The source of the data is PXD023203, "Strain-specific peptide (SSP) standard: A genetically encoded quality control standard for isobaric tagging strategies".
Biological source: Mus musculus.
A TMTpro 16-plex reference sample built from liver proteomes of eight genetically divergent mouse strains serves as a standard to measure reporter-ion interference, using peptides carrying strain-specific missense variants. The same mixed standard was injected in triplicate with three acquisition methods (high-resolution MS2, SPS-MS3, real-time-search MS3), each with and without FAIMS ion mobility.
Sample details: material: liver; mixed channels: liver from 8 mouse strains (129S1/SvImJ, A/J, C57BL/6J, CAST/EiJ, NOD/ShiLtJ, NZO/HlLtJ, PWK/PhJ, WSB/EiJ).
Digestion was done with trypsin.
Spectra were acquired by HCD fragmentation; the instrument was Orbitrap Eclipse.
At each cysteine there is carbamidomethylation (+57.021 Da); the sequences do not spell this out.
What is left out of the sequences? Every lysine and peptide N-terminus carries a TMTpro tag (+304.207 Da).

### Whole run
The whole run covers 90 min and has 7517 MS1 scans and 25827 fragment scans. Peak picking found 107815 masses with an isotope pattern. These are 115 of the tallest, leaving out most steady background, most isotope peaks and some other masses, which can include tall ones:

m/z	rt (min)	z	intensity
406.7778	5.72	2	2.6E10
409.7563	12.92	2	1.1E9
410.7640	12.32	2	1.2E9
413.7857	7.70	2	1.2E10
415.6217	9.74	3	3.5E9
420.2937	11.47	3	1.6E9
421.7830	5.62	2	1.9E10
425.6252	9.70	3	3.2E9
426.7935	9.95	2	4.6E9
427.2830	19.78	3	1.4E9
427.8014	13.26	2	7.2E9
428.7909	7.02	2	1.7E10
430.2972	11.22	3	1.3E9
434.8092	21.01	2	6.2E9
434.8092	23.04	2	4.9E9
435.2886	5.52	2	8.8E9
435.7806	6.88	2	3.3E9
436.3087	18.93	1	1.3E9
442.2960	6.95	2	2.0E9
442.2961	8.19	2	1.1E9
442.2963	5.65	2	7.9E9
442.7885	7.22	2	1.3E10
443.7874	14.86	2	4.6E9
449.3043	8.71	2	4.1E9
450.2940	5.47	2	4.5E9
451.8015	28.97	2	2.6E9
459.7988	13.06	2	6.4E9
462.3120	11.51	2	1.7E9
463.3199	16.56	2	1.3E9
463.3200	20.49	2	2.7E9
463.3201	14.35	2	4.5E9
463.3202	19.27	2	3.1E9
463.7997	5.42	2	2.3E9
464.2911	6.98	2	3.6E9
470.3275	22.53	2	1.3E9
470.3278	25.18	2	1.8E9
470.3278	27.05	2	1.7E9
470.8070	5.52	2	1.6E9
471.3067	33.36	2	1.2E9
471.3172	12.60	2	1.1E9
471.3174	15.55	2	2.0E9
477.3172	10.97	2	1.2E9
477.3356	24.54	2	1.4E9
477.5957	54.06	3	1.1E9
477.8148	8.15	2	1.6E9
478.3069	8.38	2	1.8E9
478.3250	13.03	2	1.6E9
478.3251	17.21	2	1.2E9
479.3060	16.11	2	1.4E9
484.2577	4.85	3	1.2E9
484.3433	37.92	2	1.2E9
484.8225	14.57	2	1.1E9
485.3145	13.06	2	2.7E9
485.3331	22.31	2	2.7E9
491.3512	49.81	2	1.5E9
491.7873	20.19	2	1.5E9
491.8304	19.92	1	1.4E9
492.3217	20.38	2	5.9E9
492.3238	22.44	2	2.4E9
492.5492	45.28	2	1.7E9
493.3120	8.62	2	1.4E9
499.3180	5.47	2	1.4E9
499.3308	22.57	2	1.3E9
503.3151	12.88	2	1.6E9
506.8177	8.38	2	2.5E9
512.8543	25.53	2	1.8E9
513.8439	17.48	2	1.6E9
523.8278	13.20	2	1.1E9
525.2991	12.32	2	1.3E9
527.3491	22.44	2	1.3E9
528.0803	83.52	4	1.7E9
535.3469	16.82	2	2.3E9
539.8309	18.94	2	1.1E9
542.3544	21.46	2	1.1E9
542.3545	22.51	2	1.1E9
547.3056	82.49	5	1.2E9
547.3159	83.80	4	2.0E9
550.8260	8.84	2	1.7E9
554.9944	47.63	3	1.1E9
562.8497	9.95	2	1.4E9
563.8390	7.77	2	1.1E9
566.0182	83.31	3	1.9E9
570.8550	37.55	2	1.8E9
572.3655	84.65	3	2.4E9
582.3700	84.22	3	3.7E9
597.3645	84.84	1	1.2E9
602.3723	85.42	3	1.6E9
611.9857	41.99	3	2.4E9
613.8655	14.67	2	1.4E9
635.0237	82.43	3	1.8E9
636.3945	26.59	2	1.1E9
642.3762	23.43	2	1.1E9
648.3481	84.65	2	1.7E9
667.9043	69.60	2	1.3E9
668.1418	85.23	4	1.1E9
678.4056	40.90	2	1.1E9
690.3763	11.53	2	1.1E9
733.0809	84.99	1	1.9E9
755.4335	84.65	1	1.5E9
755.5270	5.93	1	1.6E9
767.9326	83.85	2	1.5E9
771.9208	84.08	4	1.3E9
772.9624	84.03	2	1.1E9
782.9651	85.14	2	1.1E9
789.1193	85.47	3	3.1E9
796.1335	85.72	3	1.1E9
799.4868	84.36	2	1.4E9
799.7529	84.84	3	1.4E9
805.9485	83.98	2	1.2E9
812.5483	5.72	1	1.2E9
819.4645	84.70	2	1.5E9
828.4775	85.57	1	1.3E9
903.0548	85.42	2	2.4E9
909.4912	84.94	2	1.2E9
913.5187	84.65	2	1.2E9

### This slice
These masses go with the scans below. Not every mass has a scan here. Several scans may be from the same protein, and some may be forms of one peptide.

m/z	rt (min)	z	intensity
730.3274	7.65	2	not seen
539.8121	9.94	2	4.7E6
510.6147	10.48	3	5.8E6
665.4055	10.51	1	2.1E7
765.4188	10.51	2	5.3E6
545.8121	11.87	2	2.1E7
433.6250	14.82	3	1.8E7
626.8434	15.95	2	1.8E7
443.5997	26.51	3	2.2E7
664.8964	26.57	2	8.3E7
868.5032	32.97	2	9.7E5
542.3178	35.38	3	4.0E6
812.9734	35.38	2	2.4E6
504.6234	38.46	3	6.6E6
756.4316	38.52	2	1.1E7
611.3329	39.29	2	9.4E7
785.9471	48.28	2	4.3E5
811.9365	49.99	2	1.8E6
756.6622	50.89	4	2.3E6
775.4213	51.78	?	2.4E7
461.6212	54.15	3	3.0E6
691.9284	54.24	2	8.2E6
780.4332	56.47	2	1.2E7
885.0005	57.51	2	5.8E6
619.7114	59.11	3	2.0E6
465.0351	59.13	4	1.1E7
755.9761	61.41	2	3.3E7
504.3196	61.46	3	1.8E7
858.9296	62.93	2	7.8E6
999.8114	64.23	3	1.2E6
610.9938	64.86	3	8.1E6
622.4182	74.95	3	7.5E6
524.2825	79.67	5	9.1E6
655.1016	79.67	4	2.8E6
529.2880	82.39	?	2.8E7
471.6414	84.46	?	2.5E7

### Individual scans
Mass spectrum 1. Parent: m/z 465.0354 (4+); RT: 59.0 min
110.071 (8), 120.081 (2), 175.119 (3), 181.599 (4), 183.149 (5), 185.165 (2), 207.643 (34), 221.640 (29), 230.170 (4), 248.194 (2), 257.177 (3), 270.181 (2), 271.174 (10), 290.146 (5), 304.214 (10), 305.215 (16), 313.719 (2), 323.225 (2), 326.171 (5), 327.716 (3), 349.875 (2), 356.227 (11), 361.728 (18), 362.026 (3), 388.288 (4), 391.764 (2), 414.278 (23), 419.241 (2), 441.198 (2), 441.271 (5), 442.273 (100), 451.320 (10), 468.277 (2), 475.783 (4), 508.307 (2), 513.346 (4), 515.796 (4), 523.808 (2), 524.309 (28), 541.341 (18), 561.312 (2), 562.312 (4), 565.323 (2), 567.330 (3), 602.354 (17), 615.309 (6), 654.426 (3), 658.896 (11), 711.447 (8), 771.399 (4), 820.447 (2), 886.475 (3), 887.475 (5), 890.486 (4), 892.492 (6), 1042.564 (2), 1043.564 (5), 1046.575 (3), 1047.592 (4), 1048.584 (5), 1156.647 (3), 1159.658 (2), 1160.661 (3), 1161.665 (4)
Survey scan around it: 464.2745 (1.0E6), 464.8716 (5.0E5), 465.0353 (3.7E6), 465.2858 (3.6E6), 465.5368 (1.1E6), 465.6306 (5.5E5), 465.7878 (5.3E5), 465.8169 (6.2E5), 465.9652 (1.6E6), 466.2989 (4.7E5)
Hits:
1) HVLGVPLDDRK, probability 99%
Protein: Solute carrier family 2, facilitated glucose transporter member 2 (Slc2a2, P14246)
Fragment ions:
y1+	451.32
y2++	304.21
y3++	361.73
y4++	419.24
y5++	475.78
y6++	524.31
y6+++	349.88
y8++	602.35
y9++	658.90
b1+	442.27
b1++	221.64
b2+	541.34
b2++	271.17
b3+	654.43
b3++	327.72
b4+	711.45
b4++	356.23
y4-NH3+	820.45
y6-NH3++	515.80
a1+	414.28
a2+	513.35
VLG internal	270.18
PLD internal	326.17
PLDD internal	441.20
Imm-H	110.07
intact tag	305.22

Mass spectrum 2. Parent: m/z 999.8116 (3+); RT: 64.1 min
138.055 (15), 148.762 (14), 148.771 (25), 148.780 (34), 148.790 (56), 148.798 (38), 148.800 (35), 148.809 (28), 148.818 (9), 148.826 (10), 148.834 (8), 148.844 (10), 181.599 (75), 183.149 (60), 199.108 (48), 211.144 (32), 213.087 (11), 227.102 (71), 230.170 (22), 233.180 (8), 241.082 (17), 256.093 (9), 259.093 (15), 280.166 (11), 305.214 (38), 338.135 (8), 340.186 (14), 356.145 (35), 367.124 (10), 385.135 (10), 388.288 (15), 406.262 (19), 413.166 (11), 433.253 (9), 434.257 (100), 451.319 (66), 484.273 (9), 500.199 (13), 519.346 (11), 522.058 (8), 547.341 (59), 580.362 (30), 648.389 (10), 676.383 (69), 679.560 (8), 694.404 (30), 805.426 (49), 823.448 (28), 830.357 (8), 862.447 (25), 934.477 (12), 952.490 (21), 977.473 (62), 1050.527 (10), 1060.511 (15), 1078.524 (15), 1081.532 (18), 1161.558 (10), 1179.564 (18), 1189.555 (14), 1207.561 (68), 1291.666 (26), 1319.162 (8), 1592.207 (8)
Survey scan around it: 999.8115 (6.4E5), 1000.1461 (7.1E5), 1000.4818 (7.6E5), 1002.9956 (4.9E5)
Hits:
1) EIEEGDTEPEEGSPLEEENEK, probability 99%
Protein: Trans-Golgi network integral membrane protein 1 (Tgoln1, Q62313) (or a close relative)
Fragment ions:
y1+	451.32
y2+	580.36
y3+	694.40
y4+	823.45
y5+	952.49
y6+	1081.53
y8+	1291.67
b1+	434.26
b2+	547.34
b3+	676.38
b4+	805.43
b5+	862.45
b6+	977.47
b7+	1078.52
b8+	1207.56
y5-H2O+	934.48
b7-H2O+	1060.51
b8-H2O+	1189.56
a1+	406.26
a2+	519.35
a3+	648.39
a7+	1050.53
a8+	1179.56
PL-CO internal	183.15
EP-CO internal	199.11
PL internal	211.14
EP internal	227.10
EE-H2O internal	241.08
EE internal	259.09
EPE-H2O internal	338.14
PLE internal	340.19
EPE internal	356.15
PEEG internal	413.17
PEEGS internal	500.20
intact tag	305.21

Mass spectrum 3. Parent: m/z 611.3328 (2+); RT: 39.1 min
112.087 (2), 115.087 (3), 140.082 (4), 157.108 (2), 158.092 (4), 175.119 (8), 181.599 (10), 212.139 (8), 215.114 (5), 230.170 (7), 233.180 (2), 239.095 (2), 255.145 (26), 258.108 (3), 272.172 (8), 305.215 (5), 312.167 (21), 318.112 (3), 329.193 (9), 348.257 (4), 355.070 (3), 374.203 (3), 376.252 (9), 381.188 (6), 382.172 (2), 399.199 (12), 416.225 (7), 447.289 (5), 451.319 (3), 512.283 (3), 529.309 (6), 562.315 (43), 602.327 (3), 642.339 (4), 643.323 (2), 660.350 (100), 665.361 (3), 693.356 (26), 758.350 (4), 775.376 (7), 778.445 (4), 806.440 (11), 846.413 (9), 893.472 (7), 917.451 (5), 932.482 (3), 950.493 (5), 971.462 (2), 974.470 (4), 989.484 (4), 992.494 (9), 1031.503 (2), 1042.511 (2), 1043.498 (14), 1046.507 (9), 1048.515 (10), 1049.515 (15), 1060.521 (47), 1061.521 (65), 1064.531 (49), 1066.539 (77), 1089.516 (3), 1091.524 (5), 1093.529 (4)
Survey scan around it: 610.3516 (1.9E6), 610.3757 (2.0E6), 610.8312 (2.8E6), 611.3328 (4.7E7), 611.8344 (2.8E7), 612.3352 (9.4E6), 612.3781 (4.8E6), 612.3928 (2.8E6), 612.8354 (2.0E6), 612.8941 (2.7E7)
Hits:
1) AADMLSGPR, probability 99%
Protein: Delta-1-pyrroline-5-carboxylate dehydrogenase, mitochondrial (Aldh4a1, Q8CHT0)
Fragment ions:
y1+	175.12
y2+	272.17
y3+	329.19
y4+	416.23
y5+	529.31
y6+	660.35
y7+	775.38
y8+	846.41
b1+	376.25
b2+	447.29
b3+	562.32
b4+	693.36
b5+	806.44
b6+	893.47
b7+	950.49
y1-H2O+	157.11
y1-NH3+	158.09
y2-NH3+	255.15
y3-NH3+	312.17
y4-NH3+	399.20
y5-NH3+	512.28
y6-H2O+	642.34
y6-NH3+	643.32
y7-NH3+	758.35
b7-H2O+	932.48
a1+	348.26
a4+	665.36
a5+	778.45
p-H2O++	602.33
ADM internal	318.11
Imm-R-NH3	112.09
intact tag	305.22

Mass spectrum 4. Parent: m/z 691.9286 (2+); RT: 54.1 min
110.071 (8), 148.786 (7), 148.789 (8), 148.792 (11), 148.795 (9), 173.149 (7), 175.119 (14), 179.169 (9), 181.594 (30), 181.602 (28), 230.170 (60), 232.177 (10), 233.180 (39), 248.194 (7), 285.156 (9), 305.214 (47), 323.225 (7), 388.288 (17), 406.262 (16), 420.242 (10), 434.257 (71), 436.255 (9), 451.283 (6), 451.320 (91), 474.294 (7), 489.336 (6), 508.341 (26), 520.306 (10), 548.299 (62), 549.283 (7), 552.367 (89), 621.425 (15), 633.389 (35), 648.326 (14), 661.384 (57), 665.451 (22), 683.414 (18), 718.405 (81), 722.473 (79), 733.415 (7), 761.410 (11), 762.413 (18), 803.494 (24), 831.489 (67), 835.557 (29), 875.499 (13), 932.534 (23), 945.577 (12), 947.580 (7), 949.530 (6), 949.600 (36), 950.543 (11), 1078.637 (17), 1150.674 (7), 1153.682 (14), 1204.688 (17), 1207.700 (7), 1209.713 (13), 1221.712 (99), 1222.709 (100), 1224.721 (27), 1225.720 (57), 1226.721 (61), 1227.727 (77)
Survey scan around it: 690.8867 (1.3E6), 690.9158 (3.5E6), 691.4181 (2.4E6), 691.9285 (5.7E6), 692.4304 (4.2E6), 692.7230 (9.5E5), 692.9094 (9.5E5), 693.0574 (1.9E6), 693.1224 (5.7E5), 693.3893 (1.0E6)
Hits:
1) ENLGITK, probability 99%
Protein: Solute carrier organic anion transporter family member 1A1 (Slco1a1, Q9QXZ6)
Fragment ions:
y1+	451.32
y2+	552.37
y3+	665.45
y4+	722.47
y5+	835.56
y6+	949.60
b1+	434.26
b2+	548.30
b3+	661.38
b4+	718.41
b5+	831.49
b6+	932.53
a1+	406.26
a2+	520.31
a3+	633.39
a5+	803.49
p-NH3++	683.41
NLG internal	285.16
intact tag	305.21

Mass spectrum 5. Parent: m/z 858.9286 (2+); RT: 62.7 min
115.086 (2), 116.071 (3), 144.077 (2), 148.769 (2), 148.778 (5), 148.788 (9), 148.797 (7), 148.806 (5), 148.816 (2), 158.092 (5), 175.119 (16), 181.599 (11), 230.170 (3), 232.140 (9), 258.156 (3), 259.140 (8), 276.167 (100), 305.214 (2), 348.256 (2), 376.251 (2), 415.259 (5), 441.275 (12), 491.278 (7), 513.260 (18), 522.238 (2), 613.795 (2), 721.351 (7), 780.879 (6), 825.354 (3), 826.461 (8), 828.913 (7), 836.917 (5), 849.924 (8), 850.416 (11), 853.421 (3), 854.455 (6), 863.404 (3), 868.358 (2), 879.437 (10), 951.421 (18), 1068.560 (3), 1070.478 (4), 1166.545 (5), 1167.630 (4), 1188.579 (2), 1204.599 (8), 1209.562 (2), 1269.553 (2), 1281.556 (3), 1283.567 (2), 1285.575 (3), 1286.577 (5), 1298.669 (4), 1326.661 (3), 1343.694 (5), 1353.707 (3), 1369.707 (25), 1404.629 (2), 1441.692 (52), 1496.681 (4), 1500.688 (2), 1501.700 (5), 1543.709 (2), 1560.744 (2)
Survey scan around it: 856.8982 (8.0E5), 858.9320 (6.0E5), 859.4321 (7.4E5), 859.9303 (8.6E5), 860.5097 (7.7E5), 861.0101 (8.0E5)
Hits: none found

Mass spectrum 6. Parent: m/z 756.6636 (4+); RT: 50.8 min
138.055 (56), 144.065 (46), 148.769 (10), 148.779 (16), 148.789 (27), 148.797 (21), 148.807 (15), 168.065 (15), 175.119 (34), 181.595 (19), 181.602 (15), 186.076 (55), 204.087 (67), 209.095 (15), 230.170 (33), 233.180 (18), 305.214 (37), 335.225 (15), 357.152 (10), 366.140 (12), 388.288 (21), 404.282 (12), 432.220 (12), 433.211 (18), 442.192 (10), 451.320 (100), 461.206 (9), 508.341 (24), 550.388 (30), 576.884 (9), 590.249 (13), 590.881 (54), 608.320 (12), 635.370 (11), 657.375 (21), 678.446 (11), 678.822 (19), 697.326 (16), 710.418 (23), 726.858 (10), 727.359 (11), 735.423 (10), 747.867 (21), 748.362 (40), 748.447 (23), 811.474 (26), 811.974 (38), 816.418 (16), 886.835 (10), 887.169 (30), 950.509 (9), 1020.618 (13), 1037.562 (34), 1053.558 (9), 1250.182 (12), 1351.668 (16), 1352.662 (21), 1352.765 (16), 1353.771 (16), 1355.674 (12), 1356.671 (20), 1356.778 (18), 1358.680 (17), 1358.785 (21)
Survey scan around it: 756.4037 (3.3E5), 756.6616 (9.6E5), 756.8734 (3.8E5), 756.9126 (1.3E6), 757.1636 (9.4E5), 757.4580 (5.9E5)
Hits:
1) TQTLKPTQDPTECVK plus O-linked sugar of composition HexNAc1Hex1 (+365.132 Da), site not determined, probability 90%
Protein: Solute carrier organic anion transporter family member 1A1 (Slco1a1, Q9QXZ6) (or a close relative)
Fragment ions:
y1+	451.32
y2+	550.39
y3+	710.42
y6+	1037.56
b3+	635.37
b4+	748.45
b5++	590.88
b9++	811.47
ox HexNAc fragment	138.06
ox HexNAc fragment	144.07
ox HexNAc-2H2O	168.07
ox HexNAc-H2O	186.08
ox HexNAc	204.09
ox HexHexNAc	366.14
Y0+++	886.84
PTQD internal	442.19
intact tag	305.21
b9++ isotope	811.97
Y0+++ isotope	887.17

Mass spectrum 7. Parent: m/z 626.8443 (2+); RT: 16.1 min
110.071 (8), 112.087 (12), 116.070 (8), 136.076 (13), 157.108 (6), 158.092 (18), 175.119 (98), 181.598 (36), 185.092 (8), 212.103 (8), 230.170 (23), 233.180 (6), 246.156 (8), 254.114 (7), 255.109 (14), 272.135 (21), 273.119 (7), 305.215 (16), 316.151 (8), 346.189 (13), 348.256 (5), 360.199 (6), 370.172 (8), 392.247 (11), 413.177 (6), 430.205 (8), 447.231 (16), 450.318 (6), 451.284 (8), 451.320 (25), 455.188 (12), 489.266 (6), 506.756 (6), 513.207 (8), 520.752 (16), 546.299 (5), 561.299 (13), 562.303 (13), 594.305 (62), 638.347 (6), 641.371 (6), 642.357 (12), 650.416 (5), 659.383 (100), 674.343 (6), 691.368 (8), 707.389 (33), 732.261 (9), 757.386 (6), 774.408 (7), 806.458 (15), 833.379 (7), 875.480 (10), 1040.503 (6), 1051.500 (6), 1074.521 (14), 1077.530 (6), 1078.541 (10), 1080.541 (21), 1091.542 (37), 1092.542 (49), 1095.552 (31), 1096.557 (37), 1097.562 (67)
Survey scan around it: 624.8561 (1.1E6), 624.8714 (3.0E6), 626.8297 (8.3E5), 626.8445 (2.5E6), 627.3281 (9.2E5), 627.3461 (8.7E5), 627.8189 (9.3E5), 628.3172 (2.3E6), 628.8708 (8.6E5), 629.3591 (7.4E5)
Hits:
1) SSDLVSANR, probability 99%
Protein: Antithrombin-III (Serpinc1, P32261)
Fragment ions:
y1+	175.12
y3+	360.20
y4+	447.23
y5+	546.30
y6+	659.38
y7+	774.41
b1+	392.25
b3+	594.31
b4+	707.39
b5+	806.46
y1-H2O+	157.11
y1-NH3+	158.09
y2-NH3+	272.14
y4-NH3+	430.21
y6-H2O+	641.37
y6-NH3+	642.36
y7-NH3+	757.39
b6-H2O+	875.48
a2+	451.28
SAN-H2O internal	255.11
SAN internal	273.12
SDL internal	316.15
Imm-R-NH3	112.09
intact tag	305.22

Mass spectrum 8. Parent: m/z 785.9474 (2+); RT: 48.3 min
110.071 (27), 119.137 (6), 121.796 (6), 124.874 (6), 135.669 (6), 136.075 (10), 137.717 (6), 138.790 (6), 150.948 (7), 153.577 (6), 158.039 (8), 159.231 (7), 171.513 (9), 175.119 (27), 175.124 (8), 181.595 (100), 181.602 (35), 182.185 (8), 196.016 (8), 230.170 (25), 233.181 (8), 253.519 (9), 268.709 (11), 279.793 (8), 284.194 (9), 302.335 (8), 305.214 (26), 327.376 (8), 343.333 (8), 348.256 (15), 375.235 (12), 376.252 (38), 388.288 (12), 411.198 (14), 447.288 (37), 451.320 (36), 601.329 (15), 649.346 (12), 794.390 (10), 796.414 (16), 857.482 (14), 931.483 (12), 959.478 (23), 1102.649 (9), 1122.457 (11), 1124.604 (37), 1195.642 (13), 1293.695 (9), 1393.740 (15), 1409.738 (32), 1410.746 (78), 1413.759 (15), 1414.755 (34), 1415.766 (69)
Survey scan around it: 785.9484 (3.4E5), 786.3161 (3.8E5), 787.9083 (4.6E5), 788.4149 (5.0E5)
Hits:
1) AAPGQQLPESLR, probability 85%
Protein: Phosphoethanolamine/phosphocholine phosphatase (Phospho1, Q8R2H9)
Fragment ions:
y1+	175.12
y3+	375.24
y5+	601.33
y10+	1124.60
y11+	1195.64
b1+	376.25
b2+	447.29
b6+	857.48
a1+	348.26
PGQQ internal	411.20
intact tag	305.21

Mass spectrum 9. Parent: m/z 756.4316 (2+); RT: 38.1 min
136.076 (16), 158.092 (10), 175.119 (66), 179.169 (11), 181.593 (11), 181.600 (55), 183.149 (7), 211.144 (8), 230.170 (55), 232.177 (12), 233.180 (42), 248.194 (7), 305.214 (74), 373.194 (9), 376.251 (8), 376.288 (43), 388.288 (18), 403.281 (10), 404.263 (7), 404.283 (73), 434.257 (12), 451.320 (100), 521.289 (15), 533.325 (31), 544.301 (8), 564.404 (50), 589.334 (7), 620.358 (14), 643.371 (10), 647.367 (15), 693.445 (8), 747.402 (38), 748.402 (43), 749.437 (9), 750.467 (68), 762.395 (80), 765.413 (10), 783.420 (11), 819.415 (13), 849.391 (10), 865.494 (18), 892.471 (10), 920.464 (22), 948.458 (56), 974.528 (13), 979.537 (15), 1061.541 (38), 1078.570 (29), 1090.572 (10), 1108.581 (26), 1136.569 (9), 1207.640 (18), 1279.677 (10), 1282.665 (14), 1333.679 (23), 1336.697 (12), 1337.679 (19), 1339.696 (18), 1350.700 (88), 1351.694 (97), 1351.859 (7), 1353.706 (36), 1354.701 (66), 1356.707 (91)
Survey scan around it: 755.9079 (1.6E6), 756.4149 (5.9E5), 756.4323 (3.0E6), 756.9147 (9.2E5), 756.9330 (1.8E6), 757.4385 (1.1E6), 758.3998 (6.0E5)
Hits:
1) VENDGELK, probability 99%
Protein: Solute carrier organic anion transporter family member 1A1 (Slco1a1, Q9QXZ6) (or a close relative)
Fragment ions:
y1+	451.32
y2+	564.40
y3+	693.45
y4+	750.47
y5+	865.49
y6+	979.54
y7+	1108.58
b1+	404.28
b2+	533.33
b3+	647.37
b4+	762.40
b5+	819.42
b6+	948.46
b7+	1061.54
y7-H2O+	1090.57
a1+	376.29
a6+	920.46
intact tag	305.21

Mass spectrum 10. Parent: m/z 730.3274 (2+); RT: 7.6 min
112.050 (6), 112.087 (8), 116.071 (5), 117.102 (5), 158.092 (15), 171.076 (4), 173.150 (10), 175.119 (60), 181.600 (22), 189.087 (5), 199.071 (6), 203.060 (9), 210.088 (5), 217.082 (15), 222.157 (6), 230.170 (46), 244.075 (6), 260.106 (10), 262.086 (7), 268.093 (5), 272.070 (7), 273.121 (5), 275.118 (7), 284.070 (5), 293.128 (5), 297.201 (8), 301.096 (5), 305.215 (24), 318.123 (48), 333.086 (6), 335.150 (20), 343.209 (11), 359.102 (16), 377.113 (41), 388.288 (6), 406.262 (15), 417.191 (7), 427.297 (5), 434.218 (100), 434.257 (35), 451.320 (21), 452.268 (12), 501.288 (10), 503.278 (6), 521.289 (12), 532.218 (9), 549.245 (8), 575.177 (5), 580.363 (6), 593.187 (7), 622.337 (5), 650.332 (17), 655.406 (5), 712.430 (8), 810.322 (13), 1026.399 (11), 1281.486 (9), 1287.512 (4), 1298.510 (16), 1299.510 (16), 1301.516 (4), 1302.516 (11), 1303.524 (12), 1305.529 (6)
Hits:
1) ESECTDVCR, probability 99%
Protein: Solute carrier organic anion transporter family member 1A1 (Slco1a1, Q9QXZ6)
Fragment ions:
y1+	175.12
y2+	335.15
y3+	434.22
y4+	549.25
y6+	810.32
y8+	1026.40
b1+	434.26
b2+	521.29
b3+	650.33
y1-NH3+	158.09
y2-NH3+	318.12
y3-NH3+	417.19
y4-NH3+	532.22
b2-H2O+	503.28
a1+	406.26
a3+	622.34
SE-CO internal	189.09
SE-H2O internal	199.07
SE internal	217.08
CT-H2O internal	244.08
VC internal	260.11
CT internal	262.09
SEC-H2O internal	359.10
SEC internal	377.11
Imm-R-NH3	112.09
intact tag	305.22

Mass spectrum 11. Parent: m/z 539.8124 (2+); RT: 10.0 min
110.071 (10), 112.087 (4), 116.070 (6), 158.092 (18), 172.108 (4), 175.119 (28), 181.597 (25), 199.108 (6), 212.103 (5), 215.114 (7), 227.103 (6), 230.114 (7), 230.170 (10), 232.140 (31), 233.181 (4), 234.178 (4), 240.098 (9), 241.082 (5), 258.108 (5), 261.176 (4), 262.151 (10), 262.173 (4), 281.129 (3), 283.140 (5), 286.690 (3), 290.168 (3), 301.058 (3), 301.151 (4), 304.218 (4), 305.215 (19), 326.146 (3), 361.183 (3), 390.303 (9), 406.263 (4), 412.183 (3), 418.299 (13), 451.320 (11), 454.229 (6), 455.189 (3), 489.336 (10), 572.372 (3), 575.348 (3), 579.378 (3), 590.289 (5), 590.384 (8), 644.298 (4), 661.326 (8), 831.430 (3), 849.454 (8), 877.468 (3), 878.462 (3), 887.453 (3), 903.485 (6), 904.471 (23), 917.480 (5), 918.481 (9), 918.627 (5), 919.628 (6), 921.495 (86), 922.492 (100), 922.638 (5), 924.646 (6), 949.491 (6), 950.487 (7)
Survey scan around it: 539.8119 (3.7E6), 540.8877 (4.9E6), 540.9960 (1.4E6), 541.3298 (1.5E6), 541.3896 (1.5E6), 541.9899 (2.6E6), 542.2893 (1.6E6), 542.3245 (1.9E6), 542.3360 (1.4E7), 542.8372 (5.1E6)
Hits:
1) IATQEGR, probability 99%
Protein: a variant or close relative of Solute carrier organic anion transporter family member 1A1 (Slco1a1, Q9QXZ6)
Fragment ions:
y1+	175.12
y2+	232.14
y3+	361.18
y5+	590.29
y6+	661.33
b1+	418.30
b2+	489.34
b3+	590.38
y1-NH3+	158.09
y2-NH3+	215.11
y6-NH3+	644.30
b3-H2O+	572.37
a1+	390.30
ATQ-H2O internal	283.14
ATQ internal	301.15
Imm-R-NH3	112.09
intact tag	305.22

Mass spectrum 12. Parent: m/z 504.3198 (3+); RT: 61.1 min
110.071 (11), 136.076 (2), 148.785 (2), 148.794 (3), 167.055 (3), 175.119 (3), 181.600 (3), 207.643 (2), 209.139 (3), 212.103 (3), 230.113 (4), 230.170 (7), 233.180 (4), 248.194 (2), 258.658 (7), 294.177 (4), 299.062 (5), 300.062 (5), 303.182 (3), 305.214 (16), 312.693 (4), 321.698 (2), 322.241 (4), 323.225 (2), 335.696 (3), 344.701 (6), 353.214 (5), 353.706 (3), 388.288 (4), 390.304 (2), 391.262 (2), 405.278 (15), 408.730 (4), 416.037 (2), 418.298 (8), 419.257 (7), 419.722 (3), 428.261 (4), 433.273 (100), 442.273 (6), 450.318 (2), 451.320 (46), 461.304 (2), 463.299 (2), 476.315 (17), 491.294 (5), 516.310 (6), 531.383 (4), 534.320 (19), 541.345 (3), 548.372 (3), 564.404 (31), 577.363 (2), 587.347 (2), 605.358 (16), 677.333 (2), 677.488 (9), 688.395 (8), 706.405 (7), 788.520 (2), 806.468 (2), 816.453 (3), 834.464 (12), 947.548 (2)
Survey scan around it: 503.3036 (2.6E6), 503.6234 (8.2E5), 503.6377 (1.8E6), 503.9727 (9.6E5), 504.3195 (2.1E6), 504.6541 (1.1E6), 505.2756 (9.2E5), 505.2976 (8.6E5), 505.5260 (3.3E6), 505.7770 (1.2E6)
Hits:
1) QTATQLLK, probability 99%
Protein: Large ribosomal subunit protein eL8 (Rpl7a, P12970)
Fragment ions:
y1+	451.32
y2+	564.40
y3+	677.49
b1+	433.27
b2+	534.32
b3+	605.36
b4+	706.41
b5+	834.46
b6+	947.55
y4-NH3+	788.52
b2-H2O+	516.31
b3-H2O+	587.35
b4-H2O+	688.40
b5-H2O+	816.45
a1+	405.28
a3+	577.36
a5+	806.47
TQ-H2O internal	212.10
TQ internal	230.11
intact tag	305.21

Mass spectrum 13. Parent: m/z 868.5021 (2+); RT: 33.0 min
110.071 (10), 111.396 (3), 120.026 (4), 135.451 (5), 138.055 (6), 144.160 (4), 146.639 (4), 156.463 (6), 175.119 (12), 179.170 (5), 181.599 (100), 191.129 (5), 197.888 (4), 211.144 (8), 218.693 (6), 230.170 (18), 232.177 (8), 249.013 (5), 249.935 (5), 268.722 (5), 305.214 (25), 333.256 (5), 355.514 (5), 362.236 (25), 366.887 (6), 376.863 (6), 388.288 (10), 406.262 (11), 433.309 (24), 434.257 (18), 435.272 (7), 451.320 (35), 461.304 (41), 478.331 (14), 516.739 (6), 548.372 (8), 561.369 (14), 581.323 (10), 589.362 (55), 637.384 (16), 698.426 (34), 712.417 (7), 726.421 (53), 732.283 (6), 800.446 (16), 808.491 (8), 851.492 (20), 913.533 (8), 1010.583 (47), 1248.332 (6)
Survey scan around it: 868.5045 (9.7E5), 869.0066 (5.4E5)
Hits:
1) GVQHPLYGEK, probability 99%
Protein: Solute carrier organic anion transporter family member 1A1 (Slco1a1, Q9QXZ6)
Fragment ions:
y1+	451.32
y3+	637.38
y4+	800.45
y5+	913.53
y6+	1010.58
b1+	362.24
b2+	461.30
b3+	589.36
b4+	726.42
a2+	433.31
a3+	561.37
a4+	698.43
PL internal	211.14
Imm-H	110.07
intact tag	305.21

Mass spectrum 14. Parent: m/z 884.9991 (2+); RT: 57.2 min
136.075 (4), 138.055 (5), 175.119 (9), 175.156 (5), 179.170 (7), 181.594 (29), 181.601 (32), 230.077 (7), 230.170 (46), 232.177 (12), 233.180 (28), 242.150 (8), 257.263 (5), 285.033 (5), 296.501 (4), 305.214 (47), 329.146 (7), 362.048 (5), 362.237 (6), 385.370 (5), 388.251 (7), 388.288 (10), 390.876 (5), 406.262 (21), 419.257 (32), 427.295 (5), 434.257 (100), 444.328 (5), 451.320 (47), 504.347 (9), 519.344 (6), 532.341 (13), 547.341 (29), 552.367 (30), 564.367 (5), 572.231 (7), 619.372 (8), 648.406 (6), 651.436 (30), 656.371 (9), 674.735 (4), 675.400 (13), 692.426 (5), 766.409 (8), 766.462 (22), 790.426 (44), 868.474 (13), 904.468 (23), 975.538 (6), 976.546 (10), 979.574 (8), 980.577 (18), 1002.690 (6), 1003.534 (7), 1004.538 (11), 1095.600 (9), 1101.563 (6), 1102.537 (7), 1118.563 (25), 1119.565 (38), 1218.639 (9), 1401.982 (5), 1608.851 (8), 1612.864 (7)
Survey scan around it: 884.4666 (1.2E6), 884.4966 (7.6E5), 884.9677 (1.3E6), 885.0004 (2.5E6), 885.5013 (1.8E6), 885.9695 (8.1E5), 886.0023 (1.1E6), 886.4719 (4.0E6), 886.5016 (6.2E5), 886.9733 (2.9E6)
Hits:
1) ELQDNVDVTK, probability 99%
Protein: Solute carrier organic anion transporter family member 1A1 (Slco1a1, Q9QXZ6)
Fragment ions:
y1+	451.32
y2+	552.37
y3+	651.44
y4+	766.46
y6+	979.57
b1+	434.26
b2+	547.34
b3+	675.40
b4+	790.43
b5+	904.47
b6+	1003.53
b7+	1118.56
a1+	406.26
a2+	519.34
a6+	975.54
DN internal	230.08
LQ internal	242.15
DNV internal	329.15
intact tag	305.21

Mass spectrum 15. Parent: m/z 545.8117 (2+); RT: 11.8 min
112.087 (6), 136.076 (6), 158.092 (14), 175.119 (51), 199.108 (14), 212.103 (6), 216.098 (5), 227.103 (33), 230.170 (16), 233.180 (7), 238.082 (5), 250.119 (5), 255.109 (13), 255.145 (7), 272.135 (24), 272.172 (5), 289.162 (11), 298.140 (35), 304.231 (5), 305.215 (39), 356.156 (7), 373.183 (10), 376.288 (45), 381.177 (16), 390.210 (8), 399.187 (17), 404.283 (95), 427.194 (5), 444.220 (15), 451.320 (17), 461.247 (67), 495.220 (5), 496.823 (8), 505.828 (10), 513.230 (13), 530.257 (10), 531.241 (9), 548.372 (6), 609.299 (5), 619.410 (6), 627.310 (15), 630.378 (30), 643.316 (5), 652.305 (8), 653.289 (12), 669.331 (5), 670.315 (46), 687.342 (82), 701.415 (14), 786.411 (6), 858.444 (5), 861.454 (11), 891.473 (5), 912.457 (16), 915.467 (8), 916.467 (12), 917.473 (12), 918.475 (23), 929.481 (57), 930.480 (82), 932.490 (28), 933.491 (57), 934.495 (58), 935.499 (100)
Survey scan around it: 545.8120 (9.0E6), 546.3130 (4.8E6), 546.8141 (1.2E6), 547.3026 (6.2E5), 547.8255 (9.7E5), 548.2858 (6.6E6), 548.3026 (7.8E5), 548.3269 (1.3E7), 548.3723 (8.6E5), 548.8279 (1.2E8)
Hits:
1) VPEATNR, probability 99%
Protein: Antithrombin-III (Serpinc1, P32261)
Fragment ions:
y1+	175.12
y2+	289.16
y3+	390.21
y4+	461.25
y6+	687.34
b1+	404.28
b3+	630.38
b4+	701.42
y1-NH3+	158.09
y2-NH3+	272.14
y3-NH3+	373.18
y4-NH3+	444.22
y6-H2O+	669.33
y6-NH3+	670.32
a1+	376.29
PEA internal	298.14
PEAT internal	399.19
PEATN internal	513.23
Imm-R-NH3	112.09
intact tag	305.22

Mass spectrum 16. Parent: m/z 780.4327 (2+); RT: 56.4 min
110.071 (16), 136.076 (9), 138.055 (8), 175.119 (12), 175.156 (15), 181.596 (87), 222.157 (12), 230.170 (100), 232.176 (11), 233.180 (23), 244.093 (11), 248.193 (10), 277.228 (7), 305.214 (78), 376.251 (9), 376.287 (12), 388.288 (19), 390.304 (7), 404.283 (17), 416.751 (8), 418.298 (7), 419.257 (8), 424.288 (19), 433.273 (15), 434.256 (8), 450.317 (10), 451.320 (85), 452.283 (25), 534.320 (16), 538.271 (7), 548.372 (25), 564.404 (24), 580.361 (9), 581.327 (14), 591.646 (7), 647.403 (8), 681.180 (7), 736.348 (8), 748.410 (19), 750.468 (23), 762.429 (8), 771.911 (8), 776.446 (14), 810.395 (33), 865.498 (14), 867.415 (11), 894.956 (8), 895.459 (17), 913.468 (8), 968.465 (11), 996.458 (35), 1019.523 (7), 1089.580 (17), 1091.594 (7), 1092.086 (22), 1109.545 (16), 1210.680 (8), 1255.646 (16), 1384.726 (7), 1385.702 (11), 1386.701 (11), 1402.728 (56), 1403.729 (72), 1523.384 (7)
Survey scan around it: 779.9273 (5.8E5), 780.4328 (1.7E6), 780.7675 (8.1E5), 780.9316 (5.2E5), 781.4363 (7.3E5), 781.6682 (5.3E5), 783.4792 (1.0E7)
Hits:
1) FENDGELK, probability 99%
Protein: a variant or close relative of Solute carrier organic anion transporter family member 1A1 (Slco1a1, Q9QXZ6)
Fragment ions:
y1+	451.32
y2+	564.40
y4+	750.47
y5+	865.50
b1+	452.28
b2+	581.33
b4+	810.40
b5+	867.42
b6+	996.46
b7+	1109.55
a1+	424.29
a6+	968.47
p-NH3++	771.91
intact tag	305.21

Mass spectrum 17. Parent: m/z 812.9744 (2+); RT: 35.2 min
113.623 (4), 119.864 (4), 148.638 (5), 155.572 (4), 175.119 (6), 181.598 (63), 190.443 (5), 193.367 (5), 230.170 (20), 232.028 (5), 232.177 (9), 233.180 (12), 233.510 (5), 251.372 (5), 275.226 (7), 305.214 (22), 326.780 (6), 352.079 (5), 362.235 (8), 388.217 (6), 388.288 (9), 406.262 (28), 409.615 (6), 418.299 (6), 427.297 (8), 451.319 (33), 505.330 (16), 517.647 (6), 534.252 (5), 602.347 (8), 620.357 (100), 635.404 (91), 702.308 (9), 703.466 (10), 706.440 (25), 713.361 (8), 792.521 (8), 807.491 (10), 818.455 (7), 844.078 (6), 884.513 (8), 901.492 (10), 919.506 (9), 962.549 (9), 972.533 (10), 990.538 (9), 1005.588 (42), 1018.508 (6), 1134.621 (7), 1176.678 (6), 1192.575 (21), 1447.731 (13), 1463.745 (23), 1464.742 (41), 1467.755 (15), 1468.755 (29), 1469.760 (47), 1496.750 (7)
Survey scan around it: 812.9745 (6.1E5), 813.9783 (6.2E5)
Hits:
1) TVDPTTAPSK, probability 99%
Protein: Lysophosphatidic acid phosphatase type 6 (Acp6, Q8BP40)
Fragment ions:
y1+	451.32
y3+	635.40
y4+	706.44
y5+	807.49
y7+	1005.59
b1+	406.26
b2+	505.33
b3+	620.36
b5+	818.46
b6+	919.51
b7+	990.54
b3-H2O+	602.35
b6-H2O+	901.49
b7-H2O+	972.53
a7+	962.55
intact tag	305.21

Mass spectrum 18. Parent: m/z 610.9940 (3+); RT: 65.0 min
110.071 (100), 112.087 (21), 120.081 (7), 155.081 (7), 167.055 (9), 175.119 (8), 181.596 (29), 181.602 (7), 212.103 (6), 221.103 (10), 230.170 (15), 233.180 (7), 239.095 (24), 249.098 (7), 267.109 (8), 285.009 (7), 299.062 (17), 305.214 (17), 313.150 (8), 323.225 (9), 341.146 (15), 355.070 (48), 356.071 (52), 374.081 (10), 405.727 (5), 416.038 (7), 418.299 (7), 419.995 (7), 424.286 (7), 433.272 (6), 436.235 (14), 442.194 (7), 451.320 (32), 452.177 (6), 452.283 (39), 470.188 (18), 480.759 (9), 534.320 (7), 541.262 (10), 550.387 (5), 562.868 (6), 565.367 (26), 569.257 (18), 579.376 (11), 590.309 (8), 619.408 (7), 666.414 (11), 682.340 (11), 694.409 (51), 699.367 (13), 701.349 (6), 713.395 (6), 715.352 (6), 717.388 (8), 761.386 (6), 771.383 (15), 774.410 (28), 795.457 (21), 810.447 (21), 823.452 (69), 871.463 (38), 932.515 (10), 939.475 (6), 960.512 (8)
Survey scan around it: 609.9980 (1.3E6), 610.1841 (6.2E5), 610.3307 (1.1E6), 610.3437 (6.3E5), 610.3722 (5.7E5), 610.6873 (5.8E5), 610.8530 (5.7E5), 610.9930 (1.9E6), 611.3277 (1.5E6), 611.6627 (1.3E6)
Hits: unassigned

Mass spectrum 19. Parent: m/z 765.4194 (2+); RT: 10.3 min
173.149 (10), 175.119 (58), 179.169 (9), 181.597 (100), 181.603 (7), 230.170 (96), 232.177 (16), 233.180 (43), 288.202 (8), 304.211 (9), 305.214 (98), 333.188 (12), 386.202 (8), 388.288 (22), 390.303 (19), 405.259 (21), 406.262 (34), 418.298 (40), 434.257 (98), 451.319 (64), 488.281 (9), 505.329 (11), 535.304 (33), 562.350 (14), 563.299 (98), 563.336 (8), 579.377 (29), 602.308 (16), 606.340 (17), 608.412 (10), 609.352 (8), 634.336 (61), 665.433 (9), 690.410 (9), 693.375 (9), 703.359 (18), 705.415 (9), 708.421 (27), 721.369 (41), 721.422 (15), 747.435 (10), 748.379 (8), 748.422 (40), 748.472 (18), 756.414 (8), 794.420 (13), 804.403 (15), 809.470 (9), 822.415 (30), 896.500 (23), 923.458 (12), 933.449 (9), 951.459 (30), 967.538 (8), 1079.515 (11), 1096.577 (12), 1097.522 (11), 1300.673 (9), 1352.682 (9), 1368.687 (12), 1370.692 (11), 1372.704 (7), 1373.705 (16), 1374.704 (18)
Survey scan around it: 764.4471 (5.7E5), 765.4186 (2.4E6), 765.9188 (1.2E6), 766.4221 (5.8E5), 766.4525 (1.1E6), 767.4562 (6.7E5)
Hits:
1) EEASTEQK, probability 99%
Protein: Solute carrier family 2, facilitated glucose transporter member 2 (Slc2a2, P14246)
Fragment ions:
y1+	451.32
y2+	579.38
y3+	708.42
y4+	809.47
y5+	896.50
y6+	967.54
y7+	1096.58
b1+	434.26
b2+	563.30
b3+	634.34
b4+	721.37
b5+	822.42
b6+	951.46
b7+	1079.52
y2-NH3+	562.35
y3-H2O+	690.41
b4-H2O+	703.36
b5-H2O+	804.40
b6-H2O+	933.45
a1+	406.26
a2+	535.30
a3+	606.34
a4+	693.38
a5+	794.42
a6+	923.46
p-H2O++	756.41
intact tag	305.21

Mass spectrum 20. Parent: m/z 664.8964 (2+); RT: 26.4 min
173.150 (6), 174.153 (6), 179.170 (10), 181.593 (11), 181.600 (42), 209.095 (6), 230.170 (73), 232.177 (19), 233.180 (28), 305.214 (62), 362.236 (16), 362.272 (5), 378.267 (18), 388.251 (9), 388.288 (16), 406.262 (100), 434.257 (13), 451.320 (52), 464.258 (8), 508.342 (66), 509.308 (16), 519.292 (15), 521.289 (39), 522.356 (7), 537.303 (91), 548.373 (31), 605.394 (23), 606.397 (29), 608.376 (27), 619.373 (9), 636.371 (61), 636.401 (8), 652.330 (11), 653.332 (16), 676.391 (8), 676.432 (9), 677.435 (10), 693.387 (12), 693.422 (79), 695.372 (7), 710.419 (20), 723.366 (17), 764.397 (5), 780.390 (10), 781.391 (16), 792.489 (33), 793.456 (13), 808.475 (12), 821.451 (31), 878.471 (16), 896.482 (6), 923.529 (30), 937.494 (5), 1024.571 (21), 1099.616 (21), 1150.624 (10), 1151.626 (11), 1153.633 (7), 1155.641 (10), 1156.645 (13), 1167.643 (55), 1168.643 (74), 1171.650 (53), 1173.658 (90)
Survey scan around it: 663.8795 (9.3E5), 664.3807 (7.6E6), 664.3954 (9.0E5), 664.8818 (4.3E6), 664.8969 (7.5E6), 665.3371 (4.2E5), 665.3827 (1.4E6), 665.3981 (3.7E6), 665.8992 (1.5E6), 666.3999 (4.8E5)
Hits:
1) TMVGQGK, probability 99%
Protein: Delta-1-pyrroline-5-carboxylate dehydrogenase, mitochondrial (Aldh4a1, Q8CHT0)
Fragment ions:
y1+	451.32
y2+	508.34
y3+	636.40
y4+	693.42
y5+	792.49
y6+	923.53
b1+	406.26
b2+	537.30
b3+	636.37
b4+	693.39
b5+	821.45
b6+	878.47
y3-NH3+	619.37
y4-NH3+	676.39
b2-H2O+	519.29
a1+	378.27
a2+	509.31
a3+	608.38
a5+	793.46
intact tag	305.21
Probable co-eluting peptide: TDMAGPK, charge 2, m/z 664.38; its peaks: b2+ 521.29, y2+ 548.37, y3+ 605.39, b3+ 652.33, y4+ 676.43, b4+ 723.37, b5+ 780.39

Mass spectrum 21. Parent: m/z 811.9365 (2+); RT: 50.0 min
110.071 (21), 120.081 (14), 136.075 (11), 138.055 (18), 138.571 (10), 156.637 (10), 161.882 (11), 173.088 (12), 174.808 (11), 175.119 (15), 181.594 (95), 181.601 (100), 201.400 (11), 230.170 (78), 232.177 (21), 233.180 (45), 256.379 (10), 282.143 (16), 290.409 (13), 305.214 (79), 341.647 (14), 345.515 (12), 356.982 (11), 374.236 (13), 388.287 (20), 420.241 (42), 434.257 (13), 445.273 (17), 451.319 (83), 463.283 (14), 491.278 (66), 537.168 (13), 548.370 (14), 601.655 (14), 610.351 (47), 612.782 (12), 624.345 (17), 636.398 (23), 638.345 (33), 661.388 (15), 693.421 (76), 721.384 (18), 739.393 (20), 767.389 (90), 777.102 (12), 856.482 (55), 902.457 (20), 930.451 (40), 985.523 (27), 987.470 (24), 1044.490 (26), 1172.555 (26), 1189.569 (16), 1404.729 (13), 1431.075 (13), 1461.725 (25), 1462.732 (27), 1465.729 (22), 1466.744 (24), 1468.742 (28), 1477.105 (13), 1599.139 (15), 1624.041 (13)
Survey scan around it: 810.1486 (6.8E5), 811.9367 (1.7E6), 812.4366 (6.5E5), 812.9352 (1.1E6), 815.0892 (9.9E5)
Hits:
1) S[+27.9949]AFEYGGQK, probability 90%
Protein: Delta-1-pyrroline-5-carboxylate dehydrogenase, mitochondrial (Aldh4a1, Q8CHT0)
Fragment ions:
y1+	451.32
y3+	636.40
y4+	693.42
y5+	856.48
y6+	985.52
b1+	420.24
b2+	491.28
b3+	638.35
b4+	767.39
b5+	930.45
b6+	987.47
b7+	1044.49
b8+	1172.56
a2+	463.28
a3+	610.35
a4+	739.39
a5+	902.46
Imm-F	120.08
Imm-Y	136.08
intact tag	305.21

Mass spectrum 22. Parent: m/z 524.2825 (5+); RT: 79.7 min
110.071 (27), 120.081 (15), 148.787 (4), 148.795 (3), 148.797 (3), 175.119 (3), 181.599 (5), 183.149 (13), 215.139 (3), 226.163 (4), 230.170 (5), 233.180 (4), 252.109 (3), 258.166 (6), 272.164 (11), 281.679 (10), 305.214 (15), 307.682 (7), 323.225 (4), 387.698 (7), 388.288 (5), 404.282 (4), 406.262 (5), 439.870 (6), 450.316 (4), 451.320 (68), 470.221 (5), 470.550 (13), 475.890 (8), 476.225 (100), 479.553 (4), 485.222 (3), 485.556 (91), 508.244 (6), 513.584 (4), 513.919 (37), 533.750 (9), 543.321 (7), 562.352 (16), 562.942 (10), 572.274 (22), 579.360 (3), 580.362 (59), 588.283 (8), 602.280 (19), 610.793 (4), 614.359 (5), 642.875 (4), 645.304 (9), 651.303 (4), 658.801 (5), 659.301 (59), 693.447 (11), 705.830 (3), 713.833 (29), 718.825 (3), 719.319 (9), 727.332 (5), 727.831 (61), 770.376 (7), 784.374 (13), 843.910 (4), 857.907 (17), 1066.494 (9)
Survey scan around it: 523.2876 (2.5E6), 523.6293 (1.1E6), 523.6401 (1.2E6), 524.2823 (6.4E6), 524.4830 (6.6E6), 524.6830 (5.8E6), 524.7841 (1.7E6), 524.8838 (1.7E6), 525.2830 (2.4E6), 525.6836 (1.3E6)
Hits:
1) THACYEHNHIFPLLEK, probability 99%
Protein: Phenylalanine-4-hydroxylase (Pah, P16331)
Fragment ions:
y1+	451.32
y1++	226.16
y2+	580.36
y3+	693.45
b1+	406.26
b2+	543.32
b2++	272.16
b3+	614.36
b3++	307.68
b4++	387.70
b6+	1066.49
b6++	533.75
b7++	602.28
b8++	659.30
b8+++	439.87
b9++	727.83
b9+++	485.56
b10++	784.37
b11++	857.91
b11+++	572.27
y2-H2O+	562.35
y2-H2O++	281.68
b9-H2O++	718.83
b9-NH3++	719.32
HN internal	252.11
Imm-H	110.07
Imm-F	120.08
intact tag	305.21

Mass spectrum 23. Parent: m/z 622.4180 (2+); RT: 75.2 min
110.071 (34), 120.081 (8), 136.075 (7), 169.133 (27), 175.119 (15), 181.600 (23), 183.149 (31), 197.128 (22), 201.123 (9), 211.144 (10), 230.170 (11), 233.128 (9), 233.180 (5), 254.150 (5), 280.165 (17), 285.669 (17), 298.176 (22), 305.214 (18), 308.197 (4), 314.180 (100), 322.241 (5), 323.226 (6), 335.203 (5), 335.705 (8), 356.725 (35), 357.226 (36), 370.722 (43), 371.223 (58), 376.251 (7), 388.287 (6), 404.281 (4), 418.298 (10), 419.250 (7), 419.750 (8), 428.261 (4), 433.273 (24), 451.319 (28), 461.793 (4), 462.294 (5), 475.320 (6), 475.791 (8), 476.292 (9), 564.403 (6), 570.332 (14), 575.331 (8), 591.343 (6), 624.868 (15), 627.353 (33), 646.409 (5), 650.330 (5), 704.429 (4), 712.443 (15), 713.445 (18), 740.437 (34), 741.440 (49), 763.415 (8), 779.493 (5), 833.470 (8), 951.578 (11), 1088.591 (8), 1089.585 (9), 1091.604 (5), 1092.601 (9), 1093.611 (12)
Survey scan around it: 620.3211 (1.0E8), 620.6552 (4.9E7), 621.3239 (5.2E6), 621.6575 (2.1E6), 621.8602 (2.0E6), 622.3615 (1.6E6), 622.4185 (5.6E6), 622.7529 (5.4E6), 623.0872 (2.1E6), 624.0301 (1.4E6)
Hits: no peptide assigned

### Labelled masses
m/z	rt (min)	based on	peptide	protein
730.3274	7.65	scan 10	ESECTDVCR	Slco1a1
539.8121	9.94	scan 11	IATQEGR	a variant or close relative of Slco1a1
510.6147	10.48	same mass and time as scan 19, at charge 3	EEASTEQK	Slc2a2
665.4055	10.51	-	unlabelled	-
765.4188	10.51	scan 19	EEASTEQK	Slc2a2
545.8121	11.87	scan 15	VPEATNR	Serpinc1
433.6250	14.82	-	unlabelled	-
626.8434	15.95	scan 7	SSDLVSANR	Serpinc1
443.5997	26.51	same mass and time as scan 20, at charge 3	TMVGQGK	Aldh4a1
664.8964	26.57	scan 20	TMVGQGK	Aldh4a1
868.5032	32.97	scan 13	GVQHPLYGEK	Slco1a1
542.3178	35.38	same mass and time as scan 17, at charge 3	TVDPTTAPSK	Acp6
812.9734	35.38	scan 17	TVDPTTAPSK	Acp6
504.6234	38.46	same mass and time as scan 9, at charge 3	VENDGELK	Slco1a1 (or a close relative)
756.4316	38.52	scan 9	VENDGELK	Slco1a1 (or a close relative)
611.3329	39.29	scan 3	AADMLSGPR	Aldh4a1
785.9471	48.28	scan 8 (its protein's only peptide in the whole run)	AAPGQQLPESLR	Phospho1 (rests on one peptide)
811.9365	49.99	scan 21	S[+27.9949]AFEYGGQK	Aldh4a1
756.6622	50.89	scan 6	TQTLKPTQDPTECVK and O-linked sugar of composition HexNAc1Hex1 (+365.132 Da), position not fixed by the fragments	Slco1a1 (or a close relative)
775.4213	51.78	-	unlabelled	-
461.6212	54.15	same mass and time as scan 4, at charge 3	ENLGITK	Slco1a1
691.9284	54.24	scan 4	ENLGITK	Slco1a1
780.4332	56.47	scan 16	FENDGELK	a variant or close relative of Slco1a1
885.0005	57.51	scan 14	ELQDNVDVTK	Slco1a1
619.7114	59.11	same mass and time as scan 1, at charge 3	HVLGVPLDDRK	Slc2a2
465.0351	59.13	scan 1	HVLGVPLDDRK	Slc2a2
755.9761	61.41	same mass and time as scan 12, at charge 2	QTATQLLK	Rpl7a
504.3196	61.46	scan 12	QTATQLLK	Rpl7a
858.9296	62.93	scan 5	unlabelled	-
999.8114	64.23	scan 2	EIEEGDTEPEEGSPLEEENEK	Tgoln1 (or a close relative)
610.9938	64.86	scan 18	unlabelled	-
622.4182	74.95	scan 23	unlabelled	-
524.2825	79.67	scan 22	THACYEHNHIFPLLEK	Pah
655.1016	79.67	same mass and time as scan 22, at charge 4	THACYEHNHIFPLLEK	Pah
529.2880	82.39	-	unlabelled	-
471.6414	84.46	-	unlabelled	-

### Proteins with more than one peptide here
- Scans 1 and 19: 2 peptides of Solute carrier family 2, facilitated glucose transporter member 2 (Slc2a2, P14246). These scans cover residues 44-54 and 280-287 of its 523 residues.
- Scans 3, 20 and 21: 3 peptides of Delta-1-pyrroline-5-carboxylate dehydrogenase, mitochondrial (Aldh4a1, Q8CHT0). These scans cover residues 130-138, 146-152 and 338-346 of its 562 residues.
- Scans 4, 6, 9, 10, 11, 13, 14 and 16: 8 peptides of Solute carrier organic anion transporter family member 1A1 (Slco1a1, Q9QXZ6) or of its close relatives.
- Scans 7 and 15: 2 peptides of Antithrombin-III (Serpinc1, P32261). These scans cover residues 73-79 and 170-178 of its 465 residues.